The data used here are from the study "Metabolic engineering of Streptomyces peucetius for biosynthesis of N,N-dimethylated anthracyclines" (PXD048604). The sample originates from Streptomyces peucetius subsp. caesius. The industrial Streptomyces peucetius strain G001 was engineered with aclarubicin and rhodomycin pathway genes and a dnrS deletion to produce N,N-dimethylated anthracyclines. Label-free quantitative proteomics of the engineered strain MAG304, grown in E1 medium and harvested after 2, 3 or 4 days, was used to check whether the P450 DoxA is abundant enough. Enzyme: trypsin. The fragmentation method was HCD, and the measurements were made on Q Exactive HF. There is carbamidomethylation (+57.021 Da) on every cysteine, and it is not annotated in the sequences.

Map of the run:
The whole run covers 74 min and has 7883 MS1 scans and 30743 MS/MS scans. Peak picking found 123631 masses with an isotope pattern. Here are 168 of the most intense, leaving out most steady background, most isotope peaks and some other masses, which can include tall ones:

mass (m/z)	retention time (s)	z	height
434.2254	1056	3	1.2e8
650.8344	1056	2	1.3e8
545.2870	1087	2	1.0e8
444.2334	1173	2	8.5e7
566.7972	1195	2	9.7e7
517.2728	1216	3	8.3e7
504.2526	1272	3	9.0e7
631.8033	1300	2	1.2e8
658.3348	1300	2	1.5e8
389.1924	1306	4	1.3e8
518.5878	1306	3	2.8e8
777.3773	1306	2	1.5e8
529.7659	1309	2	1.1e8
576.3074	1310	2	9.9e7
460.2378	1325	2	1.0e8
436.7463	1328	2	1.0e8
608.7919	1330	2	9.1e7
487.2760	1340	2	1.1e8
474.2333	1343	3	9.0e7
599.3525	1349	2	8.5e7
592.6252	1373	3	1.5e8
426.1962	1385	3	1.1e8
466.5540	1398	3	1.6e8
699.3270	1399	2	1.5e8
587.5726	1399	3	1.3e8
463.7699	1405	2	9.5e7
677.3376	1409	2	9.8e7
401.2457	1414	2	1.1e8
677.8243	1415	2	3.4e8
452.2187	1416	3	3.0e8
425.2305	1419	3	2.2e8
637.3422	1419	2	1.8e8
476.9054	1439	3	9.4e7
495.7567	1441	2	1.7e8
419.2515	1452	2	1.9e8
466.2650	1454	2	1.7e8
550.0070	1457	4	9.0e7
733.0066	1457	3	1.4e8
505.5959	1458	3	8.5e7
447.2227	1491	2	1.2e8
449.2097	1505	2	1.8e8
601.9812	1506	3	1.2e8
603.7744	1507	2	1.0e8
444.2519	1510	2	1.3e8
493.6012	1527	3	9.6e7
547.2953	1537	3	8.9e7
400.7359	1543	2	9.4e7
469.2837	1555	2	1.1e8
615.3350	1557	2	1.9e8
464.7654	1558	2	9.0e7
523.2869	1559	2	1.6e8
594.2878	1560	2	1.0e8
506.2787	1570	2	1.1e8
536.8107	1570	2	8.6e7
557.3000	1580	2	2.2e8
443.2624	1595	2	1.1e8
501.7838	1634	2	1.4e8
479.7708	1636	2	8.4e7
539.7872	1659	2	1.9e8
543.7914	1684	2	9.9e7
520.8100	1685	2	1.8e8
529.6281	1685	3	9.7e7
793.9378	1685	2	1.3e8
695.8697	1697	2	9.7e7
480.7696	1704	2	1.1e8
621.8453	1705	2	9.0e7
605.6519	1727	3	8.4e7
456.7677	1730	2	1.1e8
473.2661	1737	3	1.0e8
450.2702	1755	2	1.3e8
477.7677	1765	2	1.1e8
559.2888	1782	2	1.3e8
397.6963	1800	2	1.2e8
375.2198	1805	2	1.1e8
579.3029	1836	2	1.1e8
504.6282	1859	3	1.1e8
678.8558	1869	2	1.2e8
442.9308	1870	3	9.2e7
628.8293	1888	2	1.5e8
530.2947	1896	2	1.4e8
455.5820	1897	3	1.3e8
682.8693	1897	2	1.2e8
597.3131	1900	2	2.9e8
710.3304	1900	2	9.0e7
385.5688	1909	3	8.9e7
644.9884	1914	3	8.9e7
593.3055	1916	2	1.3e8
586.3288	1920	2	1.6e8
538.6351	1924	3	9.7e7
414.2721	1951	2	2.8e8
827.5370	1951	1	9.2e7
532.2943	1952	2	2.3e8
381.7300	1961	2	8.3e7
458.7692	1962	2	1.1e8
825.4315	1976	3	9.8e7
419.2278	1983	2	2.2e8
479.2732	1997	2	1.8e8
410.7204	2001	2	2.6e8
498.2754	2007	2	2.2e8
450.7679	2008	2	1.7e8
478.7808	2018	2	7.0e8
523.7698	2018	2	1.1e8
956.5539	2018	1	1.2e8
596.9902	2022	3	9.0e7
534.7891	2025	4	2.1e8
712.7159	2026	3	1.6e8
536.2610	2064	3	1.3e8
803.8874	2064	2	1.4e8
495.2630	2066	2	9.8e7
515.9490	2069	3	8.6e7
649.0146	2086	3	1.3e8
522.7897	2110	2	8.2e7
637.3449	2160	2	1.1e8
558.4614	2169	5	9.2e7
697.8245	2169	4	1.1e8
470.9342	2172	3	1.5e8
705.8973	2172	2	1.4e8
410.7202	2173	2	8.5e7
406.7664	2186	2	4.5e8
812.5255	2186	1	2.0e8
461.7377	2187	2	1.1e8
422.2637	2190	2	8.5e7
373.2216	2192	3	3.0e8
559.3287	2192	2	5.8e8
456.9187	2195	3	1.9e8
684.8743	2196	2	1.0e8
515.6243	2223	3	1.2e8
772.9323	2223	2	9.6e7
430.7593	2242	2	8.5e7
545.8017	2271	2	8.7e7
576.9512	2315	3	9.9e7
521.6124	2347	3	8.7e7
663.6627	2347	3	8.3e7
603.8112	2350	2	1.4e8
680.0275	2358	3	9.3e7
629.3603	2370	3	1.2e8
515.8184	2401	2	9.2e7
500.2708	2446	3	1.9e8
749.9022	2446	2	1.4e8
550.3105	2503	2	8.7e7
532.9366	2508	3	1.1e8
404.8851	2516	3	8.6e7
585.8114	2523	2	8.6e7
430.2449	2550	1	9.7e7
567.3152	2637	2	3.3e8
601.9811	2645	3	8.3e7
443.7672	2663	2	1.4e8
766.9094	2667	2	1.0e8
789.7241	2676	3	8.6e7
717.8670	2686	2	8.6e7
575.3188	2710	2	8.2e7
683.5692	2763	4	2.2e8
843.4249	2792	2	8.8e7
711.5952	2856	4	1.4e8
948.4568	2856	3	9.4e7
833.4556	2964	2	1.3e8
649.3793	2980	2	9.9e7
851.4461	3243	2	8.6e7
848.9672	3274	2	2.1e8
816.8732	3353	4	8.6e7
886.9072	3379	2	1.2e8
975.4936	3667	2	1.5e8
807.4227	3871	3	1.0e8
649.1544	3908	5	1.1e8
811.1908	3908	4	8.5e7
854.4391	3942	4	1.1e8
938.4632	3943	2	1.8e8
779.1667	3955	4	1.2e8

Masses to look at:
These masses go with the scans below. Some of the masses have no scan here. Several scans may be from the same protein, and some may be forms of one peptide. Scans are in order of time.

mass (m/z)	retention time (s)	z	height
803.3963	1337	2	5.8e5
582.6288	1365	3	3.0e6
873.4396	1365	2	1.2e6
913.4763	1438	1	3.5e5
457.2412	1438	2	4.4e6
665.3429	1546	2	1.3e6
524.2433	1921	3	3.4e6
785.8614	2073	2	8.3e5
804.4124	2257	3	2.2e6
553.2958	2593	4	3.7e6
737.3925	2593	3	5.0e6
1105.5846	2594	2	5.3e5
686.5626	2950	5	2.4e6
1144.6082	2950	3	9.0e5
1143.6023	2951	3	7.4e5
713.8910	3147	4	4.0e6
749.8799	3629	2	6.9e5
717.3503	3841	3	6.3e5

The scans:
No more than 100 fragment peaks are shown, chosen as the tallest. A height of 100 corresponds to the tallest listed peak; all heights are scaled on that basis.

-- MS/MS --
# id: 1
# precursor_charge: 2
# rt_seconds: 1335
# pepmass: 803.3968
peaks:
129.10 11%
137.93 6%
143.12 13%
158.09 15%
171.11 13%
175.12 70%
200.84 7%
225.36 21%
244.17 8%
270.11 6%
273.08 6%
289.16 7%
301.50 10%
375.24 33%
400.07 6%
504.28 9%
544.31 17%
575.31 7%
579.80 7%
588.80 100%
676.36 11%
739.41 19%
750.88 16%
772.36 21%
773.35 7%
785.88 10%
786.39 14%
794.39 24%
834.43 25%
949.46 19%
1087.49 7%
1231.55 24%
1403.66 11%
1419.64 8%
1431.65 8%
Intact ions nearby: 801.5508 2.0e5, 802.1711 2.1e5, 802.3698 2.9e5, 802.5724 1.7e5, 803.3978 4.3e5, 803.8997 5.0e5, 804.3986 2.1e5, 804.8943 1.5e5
Assignments: a2 at 143.12, y1-NH3 at 158.09, b2 at 171.11, y1 at 175.12, y3 at 375.24, y4 at 504.28, y5 at 575.31, y11-H2O++ at 579.80, y11++ at 588.80, y6 at 676.36, b8 at 772.36, parent-H2O++ at 794.39, y8 at 834.43, y9 at 949.46, b13 at 1231.55, b15 at 1431.65
Proposed sequence: VAGSDARDSATAESLR
ID confidence: confident
From: UDP-N-acetylmuramate--L-alanine ligase (murC, A0ABY6IEM7)

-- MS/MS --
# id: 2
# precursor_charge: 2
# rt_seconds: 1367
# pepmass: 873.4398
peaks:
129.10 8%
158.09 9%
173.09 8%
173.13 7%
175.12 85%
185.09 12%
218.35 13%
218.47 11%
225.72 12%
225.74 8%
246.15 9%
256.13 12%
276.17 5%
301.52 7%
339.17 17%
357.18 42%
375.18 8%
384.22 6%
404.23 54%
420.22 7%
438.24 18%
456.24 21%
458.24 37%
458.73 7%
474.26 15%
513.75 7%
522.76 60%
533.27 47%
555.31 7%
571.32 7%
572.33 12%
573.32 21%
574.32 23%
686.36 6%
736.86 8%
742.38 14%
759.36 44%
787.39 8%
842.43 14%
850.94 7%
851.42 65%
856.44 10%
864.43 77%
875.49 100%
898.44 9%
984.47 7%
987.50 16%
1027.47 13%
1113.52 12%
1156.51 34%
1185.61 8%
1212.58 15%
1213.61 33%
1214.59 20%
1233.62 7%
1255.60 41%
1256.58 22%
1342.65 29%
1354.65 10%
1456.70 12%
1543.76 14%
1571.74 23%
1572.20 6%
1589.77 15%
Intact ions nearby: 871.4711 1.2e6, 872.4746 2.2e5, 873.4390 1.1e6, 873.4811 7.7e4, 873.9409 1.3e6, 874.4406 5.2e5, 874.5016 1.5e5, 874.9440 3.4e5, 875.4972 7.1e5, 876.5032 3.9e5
Assignments: y1-NH3 at 158.09, b2 at 173.09, y1 at 175.12, y2 at 246.15, b3-H2O at 256.13, b4-H2O at 357.18, b4 at 375.18, y4 at 404.23, b5-H2O at 456.24, y8++ at 458.24, b5 at 474.26, y9-H2O++ at 513.75, y9++ at 522.76, y5 at 533.27, b6-H2O at 555.31, b6 at 573.32, y7 at 759.36, y14++ at 787.39, parent-H2O++ at 864.43, y8-NH3 at 898.44, b9 at 987.50, y9-NH3 at 1027.47, y10-NH3 at 1156.51, a11 at 1185.61, b11 at 1213.61, y11-NH3 at 1255.60, b12 at 1342.65, y12-NH3 at 1354.65, a15 at 1543.76, b15 at 1571.74
Proposed sequence: ATTTVVEERPEEGTAR
ID confidence: confident

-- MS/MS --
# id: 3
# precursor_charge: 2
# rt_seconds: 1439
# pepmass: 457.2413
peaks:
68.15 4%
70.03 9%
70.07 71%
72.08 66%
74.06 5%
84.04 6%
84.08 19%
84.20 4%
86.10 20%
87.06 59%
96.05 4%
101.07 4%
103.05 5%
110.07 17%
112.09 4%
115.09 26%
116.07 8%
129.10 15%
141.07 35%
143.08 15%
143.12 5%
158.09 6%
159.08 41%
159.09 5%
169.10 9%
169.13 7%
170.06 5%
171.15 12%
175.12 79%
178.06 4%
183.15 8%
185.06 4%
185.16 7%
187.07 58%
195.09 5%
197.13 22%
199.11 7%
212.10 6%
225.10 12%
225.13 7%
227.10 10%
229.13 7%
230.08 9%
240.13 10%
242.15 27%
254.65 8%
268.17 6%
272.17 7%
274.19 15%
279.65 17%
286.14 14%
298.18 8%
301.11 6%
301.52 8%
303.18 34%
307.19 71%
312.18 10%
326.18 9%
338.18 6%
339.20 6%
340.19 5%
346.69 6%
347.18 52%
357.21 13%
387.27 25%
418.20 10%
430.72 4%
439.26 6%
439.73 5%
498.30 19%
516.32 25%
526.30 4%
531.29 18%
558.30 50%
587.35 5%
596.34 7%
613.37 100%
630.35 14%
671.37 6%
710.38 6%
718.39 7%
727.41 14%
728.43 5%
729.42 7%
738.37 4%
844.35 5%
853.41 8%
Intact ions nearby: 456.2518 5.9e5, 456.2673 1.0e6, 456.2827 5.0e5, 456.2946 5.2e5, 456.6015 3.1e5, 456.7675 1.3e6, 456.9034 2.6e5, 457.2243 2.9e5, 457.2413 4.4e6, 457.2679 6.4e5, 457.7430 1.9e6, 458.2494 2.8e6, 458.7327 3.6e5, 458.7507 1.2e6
Assignments: immonium P at 70.07, immonium V at 72.08, immonium E-H2O at 84.04, immonium L/I at 86.10, immonium N at 87.06, immonium R-NH3 at 112.09, y1-NH3 at 158.09, a2 at 159.08, y1 at 175.12, b2 at 187.07, PE-CO internal at 199.11, NP internal at 212.10, PE internal at 227.10, DN internal at 230.08, y2 at 274.19, y5-H2O++ at 298.18, b3 at 301.11, y5++ at 307.19, PEL internal at 340.19, y3 at 387.27, y4-H2O at 498.30, y4 at 516.32, y5-NH3 at 596.34, y5 at 613.37, y6-NH3 at 710.38, y6 at 727.41
Proposed sequence: ADNPELVR
ID confidence: confident
From: UDP-N-acetylmuramate--L-alanine ligase (murC, A0ABY6IEM7)

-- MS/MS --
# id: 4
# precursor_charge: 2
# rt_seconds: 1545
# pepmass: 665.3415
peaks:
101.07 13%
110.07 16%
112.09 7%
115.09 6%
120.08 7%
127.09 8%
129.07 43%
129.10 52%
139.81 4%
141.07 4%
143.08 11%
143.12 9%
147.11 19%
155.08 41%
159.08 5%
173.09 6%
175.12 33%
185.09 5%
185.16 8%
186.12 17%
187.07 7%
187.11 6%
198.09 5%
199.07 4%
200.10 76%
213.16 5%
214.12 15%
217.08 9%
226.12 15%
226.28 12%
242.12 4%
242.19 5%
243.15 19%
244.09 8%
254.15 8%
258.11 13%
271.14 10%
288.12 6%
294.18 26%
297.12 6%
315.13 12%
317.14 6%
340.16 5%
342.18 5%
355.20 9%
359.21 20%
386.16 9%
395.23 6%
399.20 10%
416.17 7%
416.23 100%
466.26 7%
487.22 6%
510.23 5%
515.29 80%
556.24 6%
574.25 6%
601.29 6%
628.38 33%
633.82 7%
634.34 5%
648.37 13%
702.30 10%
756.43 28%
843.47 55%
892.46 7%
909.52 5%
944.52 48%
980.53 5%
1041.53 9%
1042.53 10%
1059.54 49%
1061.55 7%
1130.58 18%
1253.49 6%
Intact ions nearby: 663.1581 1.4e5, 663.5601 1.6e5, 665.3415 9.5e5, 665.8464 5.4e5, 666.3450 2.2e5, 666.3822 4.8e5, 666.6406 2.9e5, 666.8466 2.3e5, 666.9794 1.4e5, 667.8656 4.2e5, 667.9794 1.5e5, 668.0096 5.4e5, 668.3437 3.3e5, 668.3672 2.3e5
Assignments: a2 at 101.07, immonium R-NH3 at 112.09, AA-CO internal at 115.09, GP-CO internal at 127.09, b2 at 129.07, AA internal at 143.08, GP internal at 155.08, AD-CO internal at 159.08, y1 at 175.12, PS internal at 185.09, IV-CO internal at 185.16, AD internal at 187.07, DT-H2O internal at 199.07, b3 at 200.10, IV internal at 213.16, DT internal at 217.08, GPS internal at 242.12, a4 at 243.15, VGP internal at 254.15, AAD internal at 258.11, b4 at 271.14, ADT internal at 288.12, GAAD internal at 315.13, TSQ internal at 317.14, y3-NH3 at 342.18, y3 at 359.21, b5 at 386.16, y4-NH3 at 399.20, y4 at 416.23, b6 at 487.22, y5 at 515.29, b7-H2O at 556.24, b7 at 574.25, y6 at 628.38, b8 at 702.30, y7 at 756.43, y8 at 843.47, y9 at 944.52, y10-H2O at 1041.53, y10-NH3 at 1042.53, y10 at 1059.54, y11 at 1130.58
Proposed sequence: AGAADTSQIVGPSR
ID confidence: confident

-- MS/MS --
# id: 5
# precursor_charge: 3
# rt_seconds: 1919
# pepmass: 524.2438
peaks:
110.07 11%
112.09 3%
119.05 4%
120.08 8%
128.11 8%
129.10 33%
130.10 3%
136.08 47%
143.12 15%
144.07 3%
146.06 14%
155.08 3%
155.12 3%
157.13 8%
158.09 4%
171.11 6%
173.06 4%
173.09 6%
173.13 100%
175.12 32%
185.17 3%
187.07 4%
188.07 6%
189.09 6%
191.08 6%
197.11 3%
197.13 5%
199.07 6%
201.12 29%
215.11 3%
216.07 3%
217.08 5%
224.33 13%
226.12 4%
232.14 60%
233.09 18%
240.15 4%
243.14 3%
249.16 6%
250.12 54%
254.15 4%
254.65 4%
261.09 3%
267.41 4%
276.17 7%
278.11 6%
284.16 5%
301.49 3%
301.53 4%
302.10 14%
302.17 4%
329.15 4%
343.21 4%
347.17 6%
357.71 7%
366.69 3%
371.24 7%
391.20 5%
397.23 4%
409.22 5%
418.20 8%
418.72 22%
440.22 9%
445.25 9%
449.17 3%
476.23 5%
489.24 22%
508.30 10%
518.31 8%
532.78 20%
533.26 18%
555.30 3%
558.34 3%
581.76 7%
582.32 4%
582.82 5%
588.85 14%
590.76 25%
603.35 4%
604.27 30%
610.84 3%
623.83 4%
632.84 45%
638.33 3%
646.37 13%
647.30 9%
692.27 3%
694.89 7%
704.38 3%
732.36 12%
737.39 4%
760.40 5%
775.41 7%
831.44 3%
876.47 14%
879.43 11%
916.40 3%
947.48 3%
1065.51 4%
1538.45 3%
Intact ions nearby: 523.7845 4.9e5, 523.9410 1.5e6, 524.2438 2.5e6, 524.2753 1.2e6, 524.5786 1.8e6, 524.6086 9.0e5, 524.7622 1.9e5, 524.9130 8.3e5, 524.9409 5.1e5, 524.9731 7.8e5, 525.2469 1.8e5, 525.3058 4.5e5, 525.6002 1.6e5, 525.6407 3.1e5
Assignments: no ion series assigned
Proposed sequence: none found

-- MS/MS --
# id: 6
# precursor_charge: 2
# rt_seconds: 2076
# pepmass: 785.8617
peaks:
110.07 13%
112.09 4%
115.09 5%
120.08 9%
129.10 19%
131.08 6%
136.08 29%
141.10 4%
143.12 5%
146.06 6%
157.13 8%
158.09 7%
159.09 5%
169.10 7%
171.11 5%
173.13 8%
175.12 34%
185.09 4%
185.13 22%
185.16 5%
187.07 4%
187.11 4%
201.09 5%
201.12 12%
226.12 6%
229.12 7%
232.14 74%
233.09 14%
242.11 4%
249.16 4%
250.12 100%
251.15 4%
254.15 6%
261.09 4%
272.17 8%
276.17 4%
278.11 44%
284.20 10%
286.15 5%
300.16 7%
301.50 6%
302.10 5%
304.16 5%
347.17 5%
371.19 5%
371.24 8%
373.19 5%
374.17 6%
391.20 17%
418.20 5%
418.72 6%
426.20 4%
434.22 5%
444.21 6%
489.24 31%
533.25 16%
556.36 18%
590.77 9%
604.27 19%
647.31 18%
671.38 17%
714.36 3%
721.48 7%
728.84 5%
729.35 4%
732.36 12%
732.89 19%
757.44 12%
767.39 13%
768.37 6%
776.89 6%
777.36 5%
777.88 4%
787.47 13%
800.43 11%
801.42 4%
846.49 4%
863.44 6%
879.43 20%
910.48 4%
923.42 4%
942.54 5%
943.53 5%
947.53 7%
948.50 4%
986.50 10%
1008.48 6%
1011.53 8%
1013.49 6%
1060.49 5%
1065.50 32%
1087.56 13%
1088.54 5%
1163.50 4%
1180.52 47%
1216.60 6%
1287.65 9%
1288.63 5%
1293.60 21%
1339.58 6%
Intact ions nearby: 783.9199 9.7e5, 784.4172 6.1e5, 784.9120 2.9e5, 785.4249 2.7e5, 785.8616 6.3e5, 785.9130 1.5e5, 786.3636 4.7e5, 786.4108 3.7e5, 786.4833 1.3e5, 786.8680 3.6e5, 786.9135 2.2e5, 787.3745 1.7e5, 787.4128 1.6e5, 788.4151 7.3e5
Assignments: immonium R-NH3 at 112.09, immonium Y at 136.08, y1-NH3 at 158.09, y1 at 175.12, a3 at 250.12, b3 at 278.11, b4-H2O at 373.19, b4 at 391.20, y10++ at 533.25, y11++ at 590.77, y6 at 647.31, y10 at 1065.50, y11-NH3 at 1163.50, y11 at 1180.52, y12 at 1293.60
Proposed sequence: YGGLDYAPSADQASR
ID confidence: possible

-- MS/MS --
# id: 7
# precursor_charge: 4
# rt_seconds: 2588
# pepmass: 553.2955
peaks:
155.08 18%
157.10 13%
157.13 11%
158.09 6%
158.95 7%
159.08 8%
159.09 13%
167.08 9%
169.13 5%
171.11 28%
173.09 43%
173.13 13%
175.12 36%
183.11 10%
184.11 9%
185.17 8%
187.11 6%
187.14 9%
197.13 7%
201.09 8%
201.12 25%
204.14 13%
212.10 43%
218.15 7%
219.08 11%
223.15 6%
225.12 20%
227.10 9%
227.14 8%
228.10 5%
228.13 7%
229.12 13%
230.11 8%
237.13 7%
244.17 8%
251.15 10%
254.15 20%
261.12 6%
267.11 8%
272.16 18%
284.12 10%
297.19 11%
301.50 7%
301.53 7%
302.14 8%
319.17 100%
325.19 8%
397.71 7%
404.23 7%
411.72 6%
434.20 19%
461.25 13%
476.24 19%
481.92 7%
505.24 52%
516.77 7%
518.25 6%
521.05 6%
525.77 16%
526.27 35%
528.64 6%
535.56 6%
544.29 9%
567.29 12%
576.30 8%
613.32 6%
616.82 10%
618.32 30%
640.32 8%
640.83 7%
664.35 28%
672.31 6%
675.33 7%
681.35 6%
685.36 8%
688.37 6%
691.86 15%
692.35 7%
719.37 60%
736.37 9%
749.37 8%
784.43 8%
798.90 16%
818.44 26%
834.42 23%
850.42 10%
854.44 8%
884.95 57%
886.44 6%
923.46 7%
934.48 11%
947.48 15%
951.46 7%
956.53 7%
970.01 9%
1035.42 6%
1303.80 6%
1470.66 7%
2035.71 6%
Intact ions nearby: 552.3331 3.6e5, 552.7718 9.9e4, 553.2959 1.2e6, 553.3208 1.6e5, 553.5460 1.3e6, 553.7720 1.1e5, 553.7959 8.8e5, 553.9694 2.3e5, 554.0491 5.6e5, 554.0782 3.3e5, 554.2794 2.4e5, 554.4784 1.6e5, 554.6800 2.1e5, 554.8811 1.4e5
Assignments: TA-H2O internal at 155.08, y1-NH3 at 158.09, GT internal at 159.08, b2 at 171.11, TA internal at 173.09, VT-CO internal at 173.13, y1 at 175.12, VT-H2O internal at 183.11, VT internal at 201.12, GTA-H2O internal at 212.10, EV internal at 229.12, GTA internal at 230.11, a3 at 244.17, b3-H2O at 254.15, HE internal at 267.11, b3 at 272.16, y3 at 319.17, b4-H2O at 325.19, y4 at 434.20, y5 at 505.24, y6 at 618.32, y13++ at 691.86, y7 at 719.37, y14++ at 749.37, y8 at 818.44, y16++ at 834.42, y17++ at 884.95, y18++ at 934.48, y9 at 947.48, y19++ at 970.01
Proposed sequence: LGTAVTAVDRAAHEVTLADGSR
ID confidence: confident

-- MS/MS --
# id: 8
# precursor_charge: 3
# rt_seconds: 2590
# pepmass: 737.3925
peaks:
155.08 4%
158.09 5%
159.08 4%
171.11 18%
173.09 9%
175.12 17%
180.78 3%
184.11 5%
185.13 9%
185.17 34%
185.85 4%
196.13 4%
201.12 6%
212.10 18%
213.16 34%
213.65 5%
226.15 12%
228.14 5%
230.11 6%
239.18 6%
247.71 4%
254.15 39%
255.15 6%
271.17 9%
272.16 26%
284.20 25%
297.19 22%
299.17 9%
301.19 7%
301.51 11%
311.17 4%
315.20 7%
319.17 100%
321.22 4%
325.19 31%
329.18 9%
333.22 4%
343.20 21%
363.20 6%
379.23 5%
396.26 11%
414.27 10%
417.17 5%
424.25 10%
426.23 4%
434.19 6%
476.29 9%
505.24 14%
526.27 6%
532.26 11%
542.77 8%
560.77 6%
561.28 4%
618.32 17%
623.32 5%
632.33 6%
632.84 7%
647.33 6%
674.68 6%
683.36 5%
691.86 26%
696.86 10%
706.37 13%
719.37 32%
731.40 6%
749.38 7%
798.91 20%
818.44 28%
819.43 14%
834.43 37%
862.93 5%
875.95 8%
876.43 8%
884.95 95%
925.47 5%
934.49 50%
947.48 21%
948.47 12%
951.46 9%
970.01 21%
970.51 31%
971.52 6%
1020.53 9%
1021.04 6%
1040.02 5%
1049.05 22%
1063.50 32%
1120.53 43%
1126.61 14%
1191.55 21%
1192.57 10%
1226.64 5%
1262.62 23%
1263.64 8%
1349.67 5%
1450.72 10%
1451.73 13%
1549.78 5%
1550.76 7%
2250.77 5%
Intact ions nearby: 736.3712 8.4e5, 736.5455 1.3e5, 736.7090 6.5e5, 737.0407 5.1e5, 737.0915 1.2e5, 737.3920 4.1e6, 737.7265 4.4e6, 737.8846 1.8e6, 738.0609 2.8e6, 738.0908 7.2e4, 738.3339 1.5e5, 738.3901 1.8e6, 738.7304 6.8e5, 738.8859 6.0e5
The same neutral mass as scan 7, at another charge and at about the same time. The peaks in common include scan 7's y8, y9, y13++, y14++, y16++, y17++, y18++ and y19++.
Assignments: TA-H2O internal at 155.08, y1-NH3 at 158.09, GT internal at 159.08, b2 at 171.11, TA internal at 173.09, y1 at 175.12, LA internal at 185.13, VT internal at 201.12, GTA-H2O internal at 212.10, GTA internal at 230.11, b3-H2O at 254.15, b3 at 272.16, a4 at 315.20, y3 at 319.17, b4-H2O at 325.19, GTAV internal at 329.18, b4 at 343.20, y4-NH3 at 417.17, b5-H2O at 424.25, y4 at 434.19, y5 at 505.24, y10++ at 542.77, y6 at 618.32, b13++ at 632.33, b13++ iso1 at 632.84, y13-NH3++ at 683.36, y13++ at 691.86, b14++ at 696.86, y7 at 719.37, y14++ at 749.38, y15++ at 798.91, y8 at 818.44, y16++ at 834.43, y17-H2O++ at 875.95, y17-NH3++ at 876.43, y17++ at 884.95, y18-H2O++ at 925.47, y18++ at 934.49, y9 at 947.48, y19++ at 970.01, y19++ iso1 at 970.51, y20++ at 1020.53, y21-H2O++ at 1040.02, y21++ at 1049.05, b12 at 1126.61
Proposed sequence: LGTAVTAVDRAAHEVTLADGSR
ID confidence: confident
Likely also present: VLAAGPMETELTSR, charge 2, m/z 737.88; its peaks: b2 at 213.16, b3 at 284.20, y3 at 363.20, y4 at 476.29, y6 at 706.37, y9 at 1063.50, y10 at 1120.53

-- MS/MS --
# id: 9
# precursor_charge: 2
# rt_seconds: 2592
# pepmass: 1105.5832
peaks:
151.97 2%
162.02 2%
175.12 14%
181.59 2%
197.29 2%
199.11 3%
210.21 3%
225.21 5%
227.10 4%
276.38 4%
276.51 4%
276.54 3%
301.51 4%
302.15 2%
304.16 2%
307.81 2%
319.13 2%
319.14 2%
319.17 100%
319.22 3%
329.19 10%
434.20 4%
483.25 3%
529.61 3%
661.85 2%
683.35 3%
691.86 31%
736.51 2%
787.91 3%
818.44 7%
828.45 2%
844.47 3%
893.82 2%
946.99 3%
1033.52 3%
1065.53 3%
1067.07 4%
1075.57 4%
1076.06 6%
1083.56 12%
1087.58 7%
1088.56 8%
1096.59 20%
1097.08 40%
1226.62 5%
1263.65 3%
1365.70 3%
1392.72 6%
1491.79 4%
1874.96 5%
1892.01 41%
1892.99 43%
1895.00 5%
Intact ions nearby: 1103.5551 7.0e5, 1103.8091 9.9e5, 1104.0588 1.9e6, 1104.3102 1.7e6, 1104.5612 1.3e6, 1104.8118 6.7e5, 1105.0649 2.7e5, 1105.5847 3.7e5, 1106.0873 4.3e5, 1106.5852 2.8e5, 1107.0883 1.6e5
The same neutral mass as scan 7, in a different charge state and at about the same time. Shared peaks include that scan's y1, y3, y4, y8 and y13++.
Assignments: y1 at 175.12, y3-NH3 at 302.15, y3 at 319.17, y4 at 434.20, y13-NH3++ at 683.35, y13++ at 691.86, b16-H2O++ at 787.91, y8 at 818.44, b9 at 828.45, b17-H2O++ at 844.47, parent-H2O++ at 1096.59, parent-NH3++ at 1097.08, y12 at 1226.62, y13-NH3 at 1365.70, b14 at 1392.72, b15 at 1491.79, b19-NH3 at 1874.96, b19 at 1892.01
Proposed sequence: LGTAVTAVDRAAHEVTLADGSR
ID confidence: probable

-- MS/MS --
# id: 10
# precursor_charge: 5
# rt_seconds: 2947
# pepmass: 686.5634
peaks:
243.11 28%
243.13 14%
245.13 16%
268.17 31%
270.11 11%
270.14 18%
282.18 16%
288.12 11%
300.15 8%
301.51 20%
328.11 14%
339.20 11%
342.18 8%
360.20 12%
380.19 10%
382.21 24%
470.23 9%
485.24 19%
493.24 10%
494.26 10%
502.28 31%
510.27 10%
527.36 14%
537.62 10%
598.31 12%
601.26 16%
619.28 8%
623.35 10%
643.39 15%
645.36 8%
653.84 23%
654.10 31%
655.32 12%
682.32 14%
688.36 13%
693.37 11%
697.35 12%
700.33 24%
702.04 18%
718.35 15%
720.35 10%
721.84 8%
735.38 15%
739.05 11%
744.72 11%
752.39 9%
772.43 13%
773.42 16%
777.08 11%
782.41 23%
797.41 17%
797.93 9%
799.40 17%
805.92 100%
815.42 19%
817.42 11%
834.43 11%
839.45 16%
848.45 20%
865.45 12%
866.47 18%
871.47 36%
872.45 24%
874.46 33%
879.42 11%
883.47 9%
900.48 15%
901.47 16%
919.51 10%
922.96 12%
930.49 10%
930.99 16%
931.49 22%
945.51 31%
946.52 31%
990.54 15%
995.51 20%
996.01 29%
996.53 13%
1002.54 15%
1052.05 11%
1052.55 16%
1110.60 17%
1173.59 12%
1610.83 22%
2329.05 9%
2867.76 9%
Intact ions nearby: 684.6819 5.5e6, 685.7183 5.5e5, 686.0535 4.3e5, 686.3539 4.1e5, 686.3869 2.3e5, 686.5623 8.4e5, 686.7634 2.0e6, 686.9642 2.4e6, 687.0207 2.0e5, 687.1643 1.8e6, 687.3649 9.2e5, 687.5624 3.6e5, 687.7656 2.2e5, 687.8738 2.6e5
Assignments: y4-NH3++ at 243.13, b2 at 245.13, VPA internal at 268.17, GET-H2O internal at 270.11, GET internal at 288.12, y5-H2O++ at 300.15, PQL internal at 339.20, VNQ internal at 342.18, ELH internal at 380.19, PAVN internal at 382.21, y4-NH3 at 485.24, y4 at 502.28, PAVNQ internal at 510.27, y14+++ at 537.62, b6-H2O at 601.26, b6 at 619.28, PAVNQI internal at 623.35, y12++ at 693.37, b7-H2O at 700.33, b7 at 718.35, y20+++ at 782.41, y14-NH3++ at 797.41, b8-H2O at 799.40, y14++ at 805.92, y21+++ at 815.42, b8 at 817.42, y15-H2O++ at 865.45, y23+++ at 871.47, y15++ at 874.46, b17-NH3++ at 901.47, y16++ at 930.99, y16++ iso1 at 931.49, y17++ at 995.51, y17++ iso1 at 996.01, y18++ at 1052.05, y18++ iso1 at 1052.55, y14 at 1610.83
Proposed sequence: LMGETSVVPAVNQIELHPQLQQSGVRDFHAK
ID confidence: probable

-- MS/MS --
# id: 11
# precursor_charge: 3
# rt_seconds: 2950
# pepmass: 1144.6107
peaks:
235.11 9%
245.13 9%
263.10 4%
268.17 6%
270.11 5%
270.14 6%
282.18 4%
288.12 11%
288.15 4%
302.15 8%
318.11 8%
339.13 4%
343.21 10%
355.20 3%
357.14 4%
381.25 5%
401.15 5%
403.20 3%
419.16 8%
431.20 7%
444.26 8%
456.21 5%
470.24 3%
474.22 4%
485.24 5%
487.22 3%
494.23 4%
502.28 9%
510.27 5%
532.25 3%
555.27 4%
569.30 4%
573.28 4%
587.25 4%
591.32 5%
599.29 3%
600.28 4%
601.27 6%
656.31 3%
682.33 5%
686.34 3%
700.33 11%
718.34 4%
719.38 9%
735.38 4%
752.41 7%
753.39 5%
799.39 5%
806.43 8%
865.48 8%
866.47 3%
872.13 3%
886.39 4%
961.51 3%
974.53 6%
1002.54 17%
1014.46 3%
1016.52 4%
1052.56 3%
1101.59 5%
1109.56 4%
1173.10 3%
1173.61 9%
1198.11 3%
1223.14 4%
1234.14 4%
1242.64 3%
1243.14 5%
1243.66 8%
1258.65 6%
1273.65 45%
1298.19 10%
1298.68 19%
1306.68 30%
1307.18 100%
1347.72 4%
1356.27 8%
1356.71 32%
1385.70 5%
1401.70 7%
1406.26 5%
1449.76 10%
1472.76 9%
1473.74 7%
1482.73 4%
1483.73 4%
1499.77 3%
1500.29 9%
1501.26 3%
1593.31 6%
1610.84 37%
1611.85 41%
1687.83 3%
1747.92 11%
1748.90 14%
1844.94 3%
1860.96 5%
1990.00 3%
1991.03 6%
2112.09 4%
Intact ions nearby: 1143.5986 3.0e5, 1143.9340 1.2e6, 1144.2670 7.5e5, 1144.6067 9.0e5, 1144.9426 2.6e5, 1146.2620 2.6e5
Assignments: DF-CO internal at 235.11, b2 at 245.13, DF internal at 263.10, VPA internal at 268.17, GET-H2O internal at 270.11, TSV-H2O internal at 270.14, GET internal at 288.12, TSV internal at 288.15, b3 at 302.15, MGE internal at 318.11, y3 at 355.20, a4 at 403.20, MGET internal at 419.16, b4 at 431.20, y4-NH3 at 485.24, y4 at 502.28, PAVNQ internal at 510.27, b5 at 532.25, y10++ at 573.28, y5-H2O at 599.29, y5-NH3 at 600.28, b6-H2O at 601.27, b7-H2O at 700.33, b7 at 718.34, b8-H2O at 799.39, y9 at 1016.52, y18++ at 1052.56, y20++ at 1173.61, y21++ at 1223.14, b23-NH3++ at 1242.64, b23-NH3++ iso1 at 1243.14, y22++ at 1258.65, y23-H2O++ at 1298.19, y23-NH3++ at 1298.68, y23++ at 1307.18, y24-H2O++ at 1347.72, y24++ at 1356.71, y25++ at 1406.26, y26++ at 1449.76, y27++ at 1500.29, y29++ at 1593.31, y14 at 1611.85, y15 at 1748.90, y16-NH3 at 1844.94, y17 at 1991.03
Proposed sequence: LMGETSVVPAVNQIELHPQLQQ(deam)SGVRDFHAK at M+2
ID confidence: unlikely
Could also be: LMGETSVVPAVN(deam)QIELHPQLQQSGVRDFHAK at M+2 [unlikely]; LMGETSVVPAVNQIELHPQLQ(deam)QSGVRDFHAK at M+2 [unlikely]; LMGETSVVPAVNQIELHPQ(deam)LQQSGVRDFHAK at M+2 [unlikely]

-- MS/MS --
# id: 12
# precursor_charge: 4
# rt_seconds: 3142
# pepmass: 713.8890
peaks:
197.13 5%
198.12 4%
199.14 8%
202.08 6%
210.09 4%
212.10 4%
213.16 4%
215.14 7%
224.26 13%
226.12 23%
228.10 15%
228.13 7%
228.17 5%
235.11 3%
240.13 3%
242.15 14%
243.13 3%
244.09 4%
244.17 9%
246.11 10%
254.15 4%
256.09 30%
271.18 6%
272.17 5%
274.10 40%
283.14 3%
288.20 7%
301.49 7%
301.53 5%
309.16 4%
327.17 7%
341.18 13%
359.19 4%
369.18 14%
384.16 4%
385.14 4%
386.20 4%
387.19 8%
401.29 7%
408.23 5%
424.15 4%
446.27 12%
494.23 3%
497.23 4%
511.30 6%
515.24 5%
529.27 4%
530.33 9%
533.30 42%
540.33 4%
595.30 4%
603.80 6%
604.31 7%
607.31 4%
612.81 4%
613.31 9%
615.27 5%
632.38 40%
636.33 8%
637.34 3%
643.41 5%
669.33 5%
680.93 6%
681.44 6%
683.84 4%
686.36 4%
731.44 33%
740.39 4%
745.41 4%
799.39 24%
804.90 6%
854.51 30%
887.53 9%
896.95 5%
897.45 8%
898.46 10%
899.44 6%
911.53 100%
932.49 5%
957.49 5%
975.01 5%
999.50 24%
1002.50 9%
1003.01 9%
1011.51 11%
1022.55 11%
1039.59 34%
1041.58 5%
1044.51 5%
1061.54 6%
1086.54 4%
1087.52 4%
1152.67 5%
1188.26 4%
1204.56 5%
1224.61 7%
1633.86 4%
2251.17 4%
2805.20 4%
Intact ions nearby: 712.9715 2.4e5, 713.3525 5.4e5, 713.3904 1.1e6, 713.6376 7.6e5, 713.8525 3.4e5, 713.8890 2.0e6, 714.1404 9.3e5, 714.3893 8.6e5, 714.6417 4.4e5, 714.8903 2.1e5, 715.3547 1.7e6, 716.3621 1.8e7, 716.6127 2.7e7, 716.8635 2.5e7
Assignments: SSA-H2O internal at 228.10, b3 at 242.15, SSA internal at 246.11, y2-NH3 at 271.18, y2 at 288.20, SSAI internal at 359.19, y4 at 446.27, y5 at 533.30, y6 at 632.38, y7 at 731.44, y9 at 887.53, b18++ at 896.95, b18++ iso1 at 897.45, b19++ at 932.49, b21-H2O++ at 1002.50, b21-NH3++ at 1003.01, b21++ at 1011.51
Proposed sequence: ALGATVHIGHAAEHLAQDATGVVVSSAIR at M+1
ID confidence: probable
From: UDP-N-acetylmuramate--L-alanine ligase (murC, A0ABY6IEM7)

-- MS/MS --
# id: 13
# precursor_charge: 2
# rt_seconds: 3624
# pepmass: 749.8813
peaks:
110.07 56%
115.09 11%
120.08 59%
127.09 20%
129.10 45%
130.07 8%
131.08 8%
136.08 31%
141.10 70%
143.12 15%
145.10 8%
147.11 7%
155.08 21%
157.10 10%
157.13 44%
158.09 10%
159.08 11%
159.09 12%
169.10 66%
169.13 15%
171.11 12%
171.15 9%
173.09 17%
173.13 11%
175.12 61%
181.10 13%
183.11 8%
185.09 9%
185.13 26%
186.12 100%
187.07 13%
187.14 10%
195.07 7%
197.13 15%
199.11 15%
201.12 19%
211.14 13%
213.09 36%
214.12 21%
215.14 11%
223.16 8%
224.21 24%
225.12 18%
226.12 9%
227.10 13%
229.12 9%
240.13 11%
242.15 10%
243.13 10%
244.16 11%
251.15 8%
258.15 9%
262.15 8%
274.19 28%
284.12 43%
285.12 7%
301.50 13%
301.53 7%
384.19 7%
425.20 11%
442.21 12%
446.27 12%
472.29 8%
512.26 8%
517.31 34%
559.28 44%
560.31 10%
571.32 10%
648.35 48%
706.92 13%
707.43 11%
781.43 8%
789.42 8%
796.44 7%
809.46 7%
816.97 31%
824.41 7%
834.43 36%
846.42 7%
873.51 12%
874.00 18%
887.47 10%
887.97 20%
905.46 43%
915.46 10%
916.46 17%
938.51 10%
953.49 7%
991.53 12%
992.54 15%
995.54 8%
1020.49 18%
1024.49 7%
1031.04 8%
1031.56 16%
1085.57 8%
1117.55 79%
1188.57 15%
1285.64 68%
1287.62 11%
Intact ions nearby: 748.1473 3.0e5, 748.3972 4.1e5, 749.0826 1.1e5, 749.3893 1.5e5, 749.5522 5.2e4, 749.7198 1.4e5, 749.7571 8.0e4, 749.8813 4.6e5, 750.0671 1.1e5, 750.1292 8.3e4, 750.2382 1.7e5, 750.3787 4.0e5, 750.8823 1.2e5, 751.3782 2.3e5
Assignments: y1-NH3 at 158.09, immonium W at 159.09, y1 at 175.12, a2 at 186.12, b2 at 214.12, y2 at 262.15, APD internal at 284.12, y4 at 446.27, y5 at 517.31, y10++ at 559.28, y6 at 648.35, y7 at 834.43, y8-H2O at 887.47, y8 at 905.46, y9 at 1020.49, y10 at 1117.55, y11 at 1188.57, y12 at 1285.64
Proposed sequence: NVPAPDAWMAALSR
ID confidence: confident

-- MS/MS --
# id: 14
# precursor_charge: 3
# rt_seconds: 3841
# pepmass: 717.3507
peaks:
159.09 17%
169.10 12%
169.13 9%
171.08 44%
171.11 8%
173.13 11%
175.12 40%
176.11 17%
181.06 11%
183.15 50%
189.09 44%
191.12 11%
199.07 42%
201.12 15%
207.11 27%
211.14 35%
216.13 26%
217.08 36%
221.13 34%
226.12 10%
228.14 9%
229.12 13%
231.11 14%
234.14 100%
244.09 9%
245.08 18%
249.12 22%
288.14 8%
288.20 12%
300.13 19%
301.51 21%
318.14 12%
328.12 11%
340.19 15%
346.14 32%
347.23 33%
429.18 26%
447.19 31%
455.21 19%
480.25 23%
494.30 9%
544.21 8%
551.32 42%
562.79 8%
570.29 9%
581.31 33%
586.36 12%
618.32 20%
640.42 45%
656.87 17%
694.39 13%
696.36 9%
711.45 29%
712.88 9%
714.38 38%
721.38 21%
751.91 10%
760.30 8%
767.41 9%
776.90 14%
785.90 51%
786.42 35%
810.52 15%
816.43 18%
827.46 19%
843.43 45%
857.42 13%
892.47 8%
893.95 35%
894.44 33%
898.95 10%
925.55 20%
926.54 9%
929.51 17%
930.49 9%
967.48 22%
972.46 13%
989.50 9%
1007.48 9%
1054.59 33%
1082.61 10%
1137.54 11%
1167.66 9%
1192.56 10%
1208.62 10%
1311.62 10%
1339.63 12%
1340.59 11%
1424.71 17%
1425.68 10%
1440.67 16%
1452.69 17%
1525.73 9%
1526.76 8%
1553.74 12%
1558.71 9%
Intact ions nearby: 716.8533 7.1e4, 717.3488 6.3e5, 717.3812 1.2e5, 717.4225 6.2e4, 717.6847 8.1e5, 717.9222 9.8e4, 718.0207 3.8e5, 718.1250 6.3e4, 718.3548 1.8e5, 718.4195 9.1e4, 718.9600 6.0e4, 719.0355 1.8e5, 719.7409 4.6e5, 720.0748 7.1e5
Assignments: a2 at 189.09, b2-H2O at 199.07, y2-H2O at 216.13, b2 at 217.08, y2 at 234.14, b3-H2O at 346.14, y3 at 347.23, b4-H2O at 447.19, y4 at 494.30, y5 at 551.32, y11++ at 656.87, y6-H2O at 696.36, y12-NH3++ at 712.88, y6 at 714.38, y12++ at 721.38, y13-H2O++ at 776.90, y13++ at 785.90, y7 at 827.46, y14++ at 843.43, y15++ at 893.95, y8 at 926.54, y16++ at 967.48
Proposed sequence: ESFTDEETERVLYGFLSK
ID confidence: confident

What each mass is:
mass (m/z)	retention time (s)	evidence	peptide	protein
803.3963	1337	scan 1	VAGSDARDSATAESLR	murC
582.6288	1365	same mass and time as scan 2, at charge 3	ATTTVVEERPEEGTAR	-
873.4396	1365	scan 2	ATTTVVEERPEEGTAR	-
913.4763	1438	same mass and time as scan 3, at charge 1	ADNPELVR	murC
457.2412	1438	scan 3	ADNPELVR	murC
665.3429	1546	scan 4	AGAADTSQIVGPSR	-
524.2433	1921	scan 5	not assigned	-
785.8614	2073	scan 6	YGGLDYAPSADQASR (uncertain)	-
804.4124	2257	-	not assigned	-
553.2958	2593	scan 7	LGTAVTAVDRAAHEVTLADGSR	-
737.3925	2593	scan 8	LGTAVTAVDRAAHEVTLADGSR	-
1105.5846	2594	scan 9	LGTAVTAVDRAAHEVTLADGSR	-
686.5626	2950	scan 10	LMGETSVVPAVNQIELHPQLQQSGVRDFHAK	-
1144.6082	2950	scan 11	LMGETSVVPAVNQIELHPQLQQ(deam)SGVRDFHAK at M+2 (uncertain)	-
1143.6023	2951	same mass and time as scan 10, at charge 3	LMGETSVVPAVNQIELHPQLQQSGVRDFHAK	-
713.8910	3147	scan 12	ALGATVHIGHAAEHLAQDATGVVVSSAIR at M+1	murC
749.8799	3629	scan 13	NVPAPDAWMAALSR	-
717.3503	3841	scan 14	ESFTDEETERVLYGFLSK	-

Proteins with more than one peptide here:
- Scans 1, 3 and 12: 3 peptides of UDP-N-acetylmuramate--L-alanine ligase (murC, A0ABY6IEM7). These scans cover residues 44-96 of its 472 residues.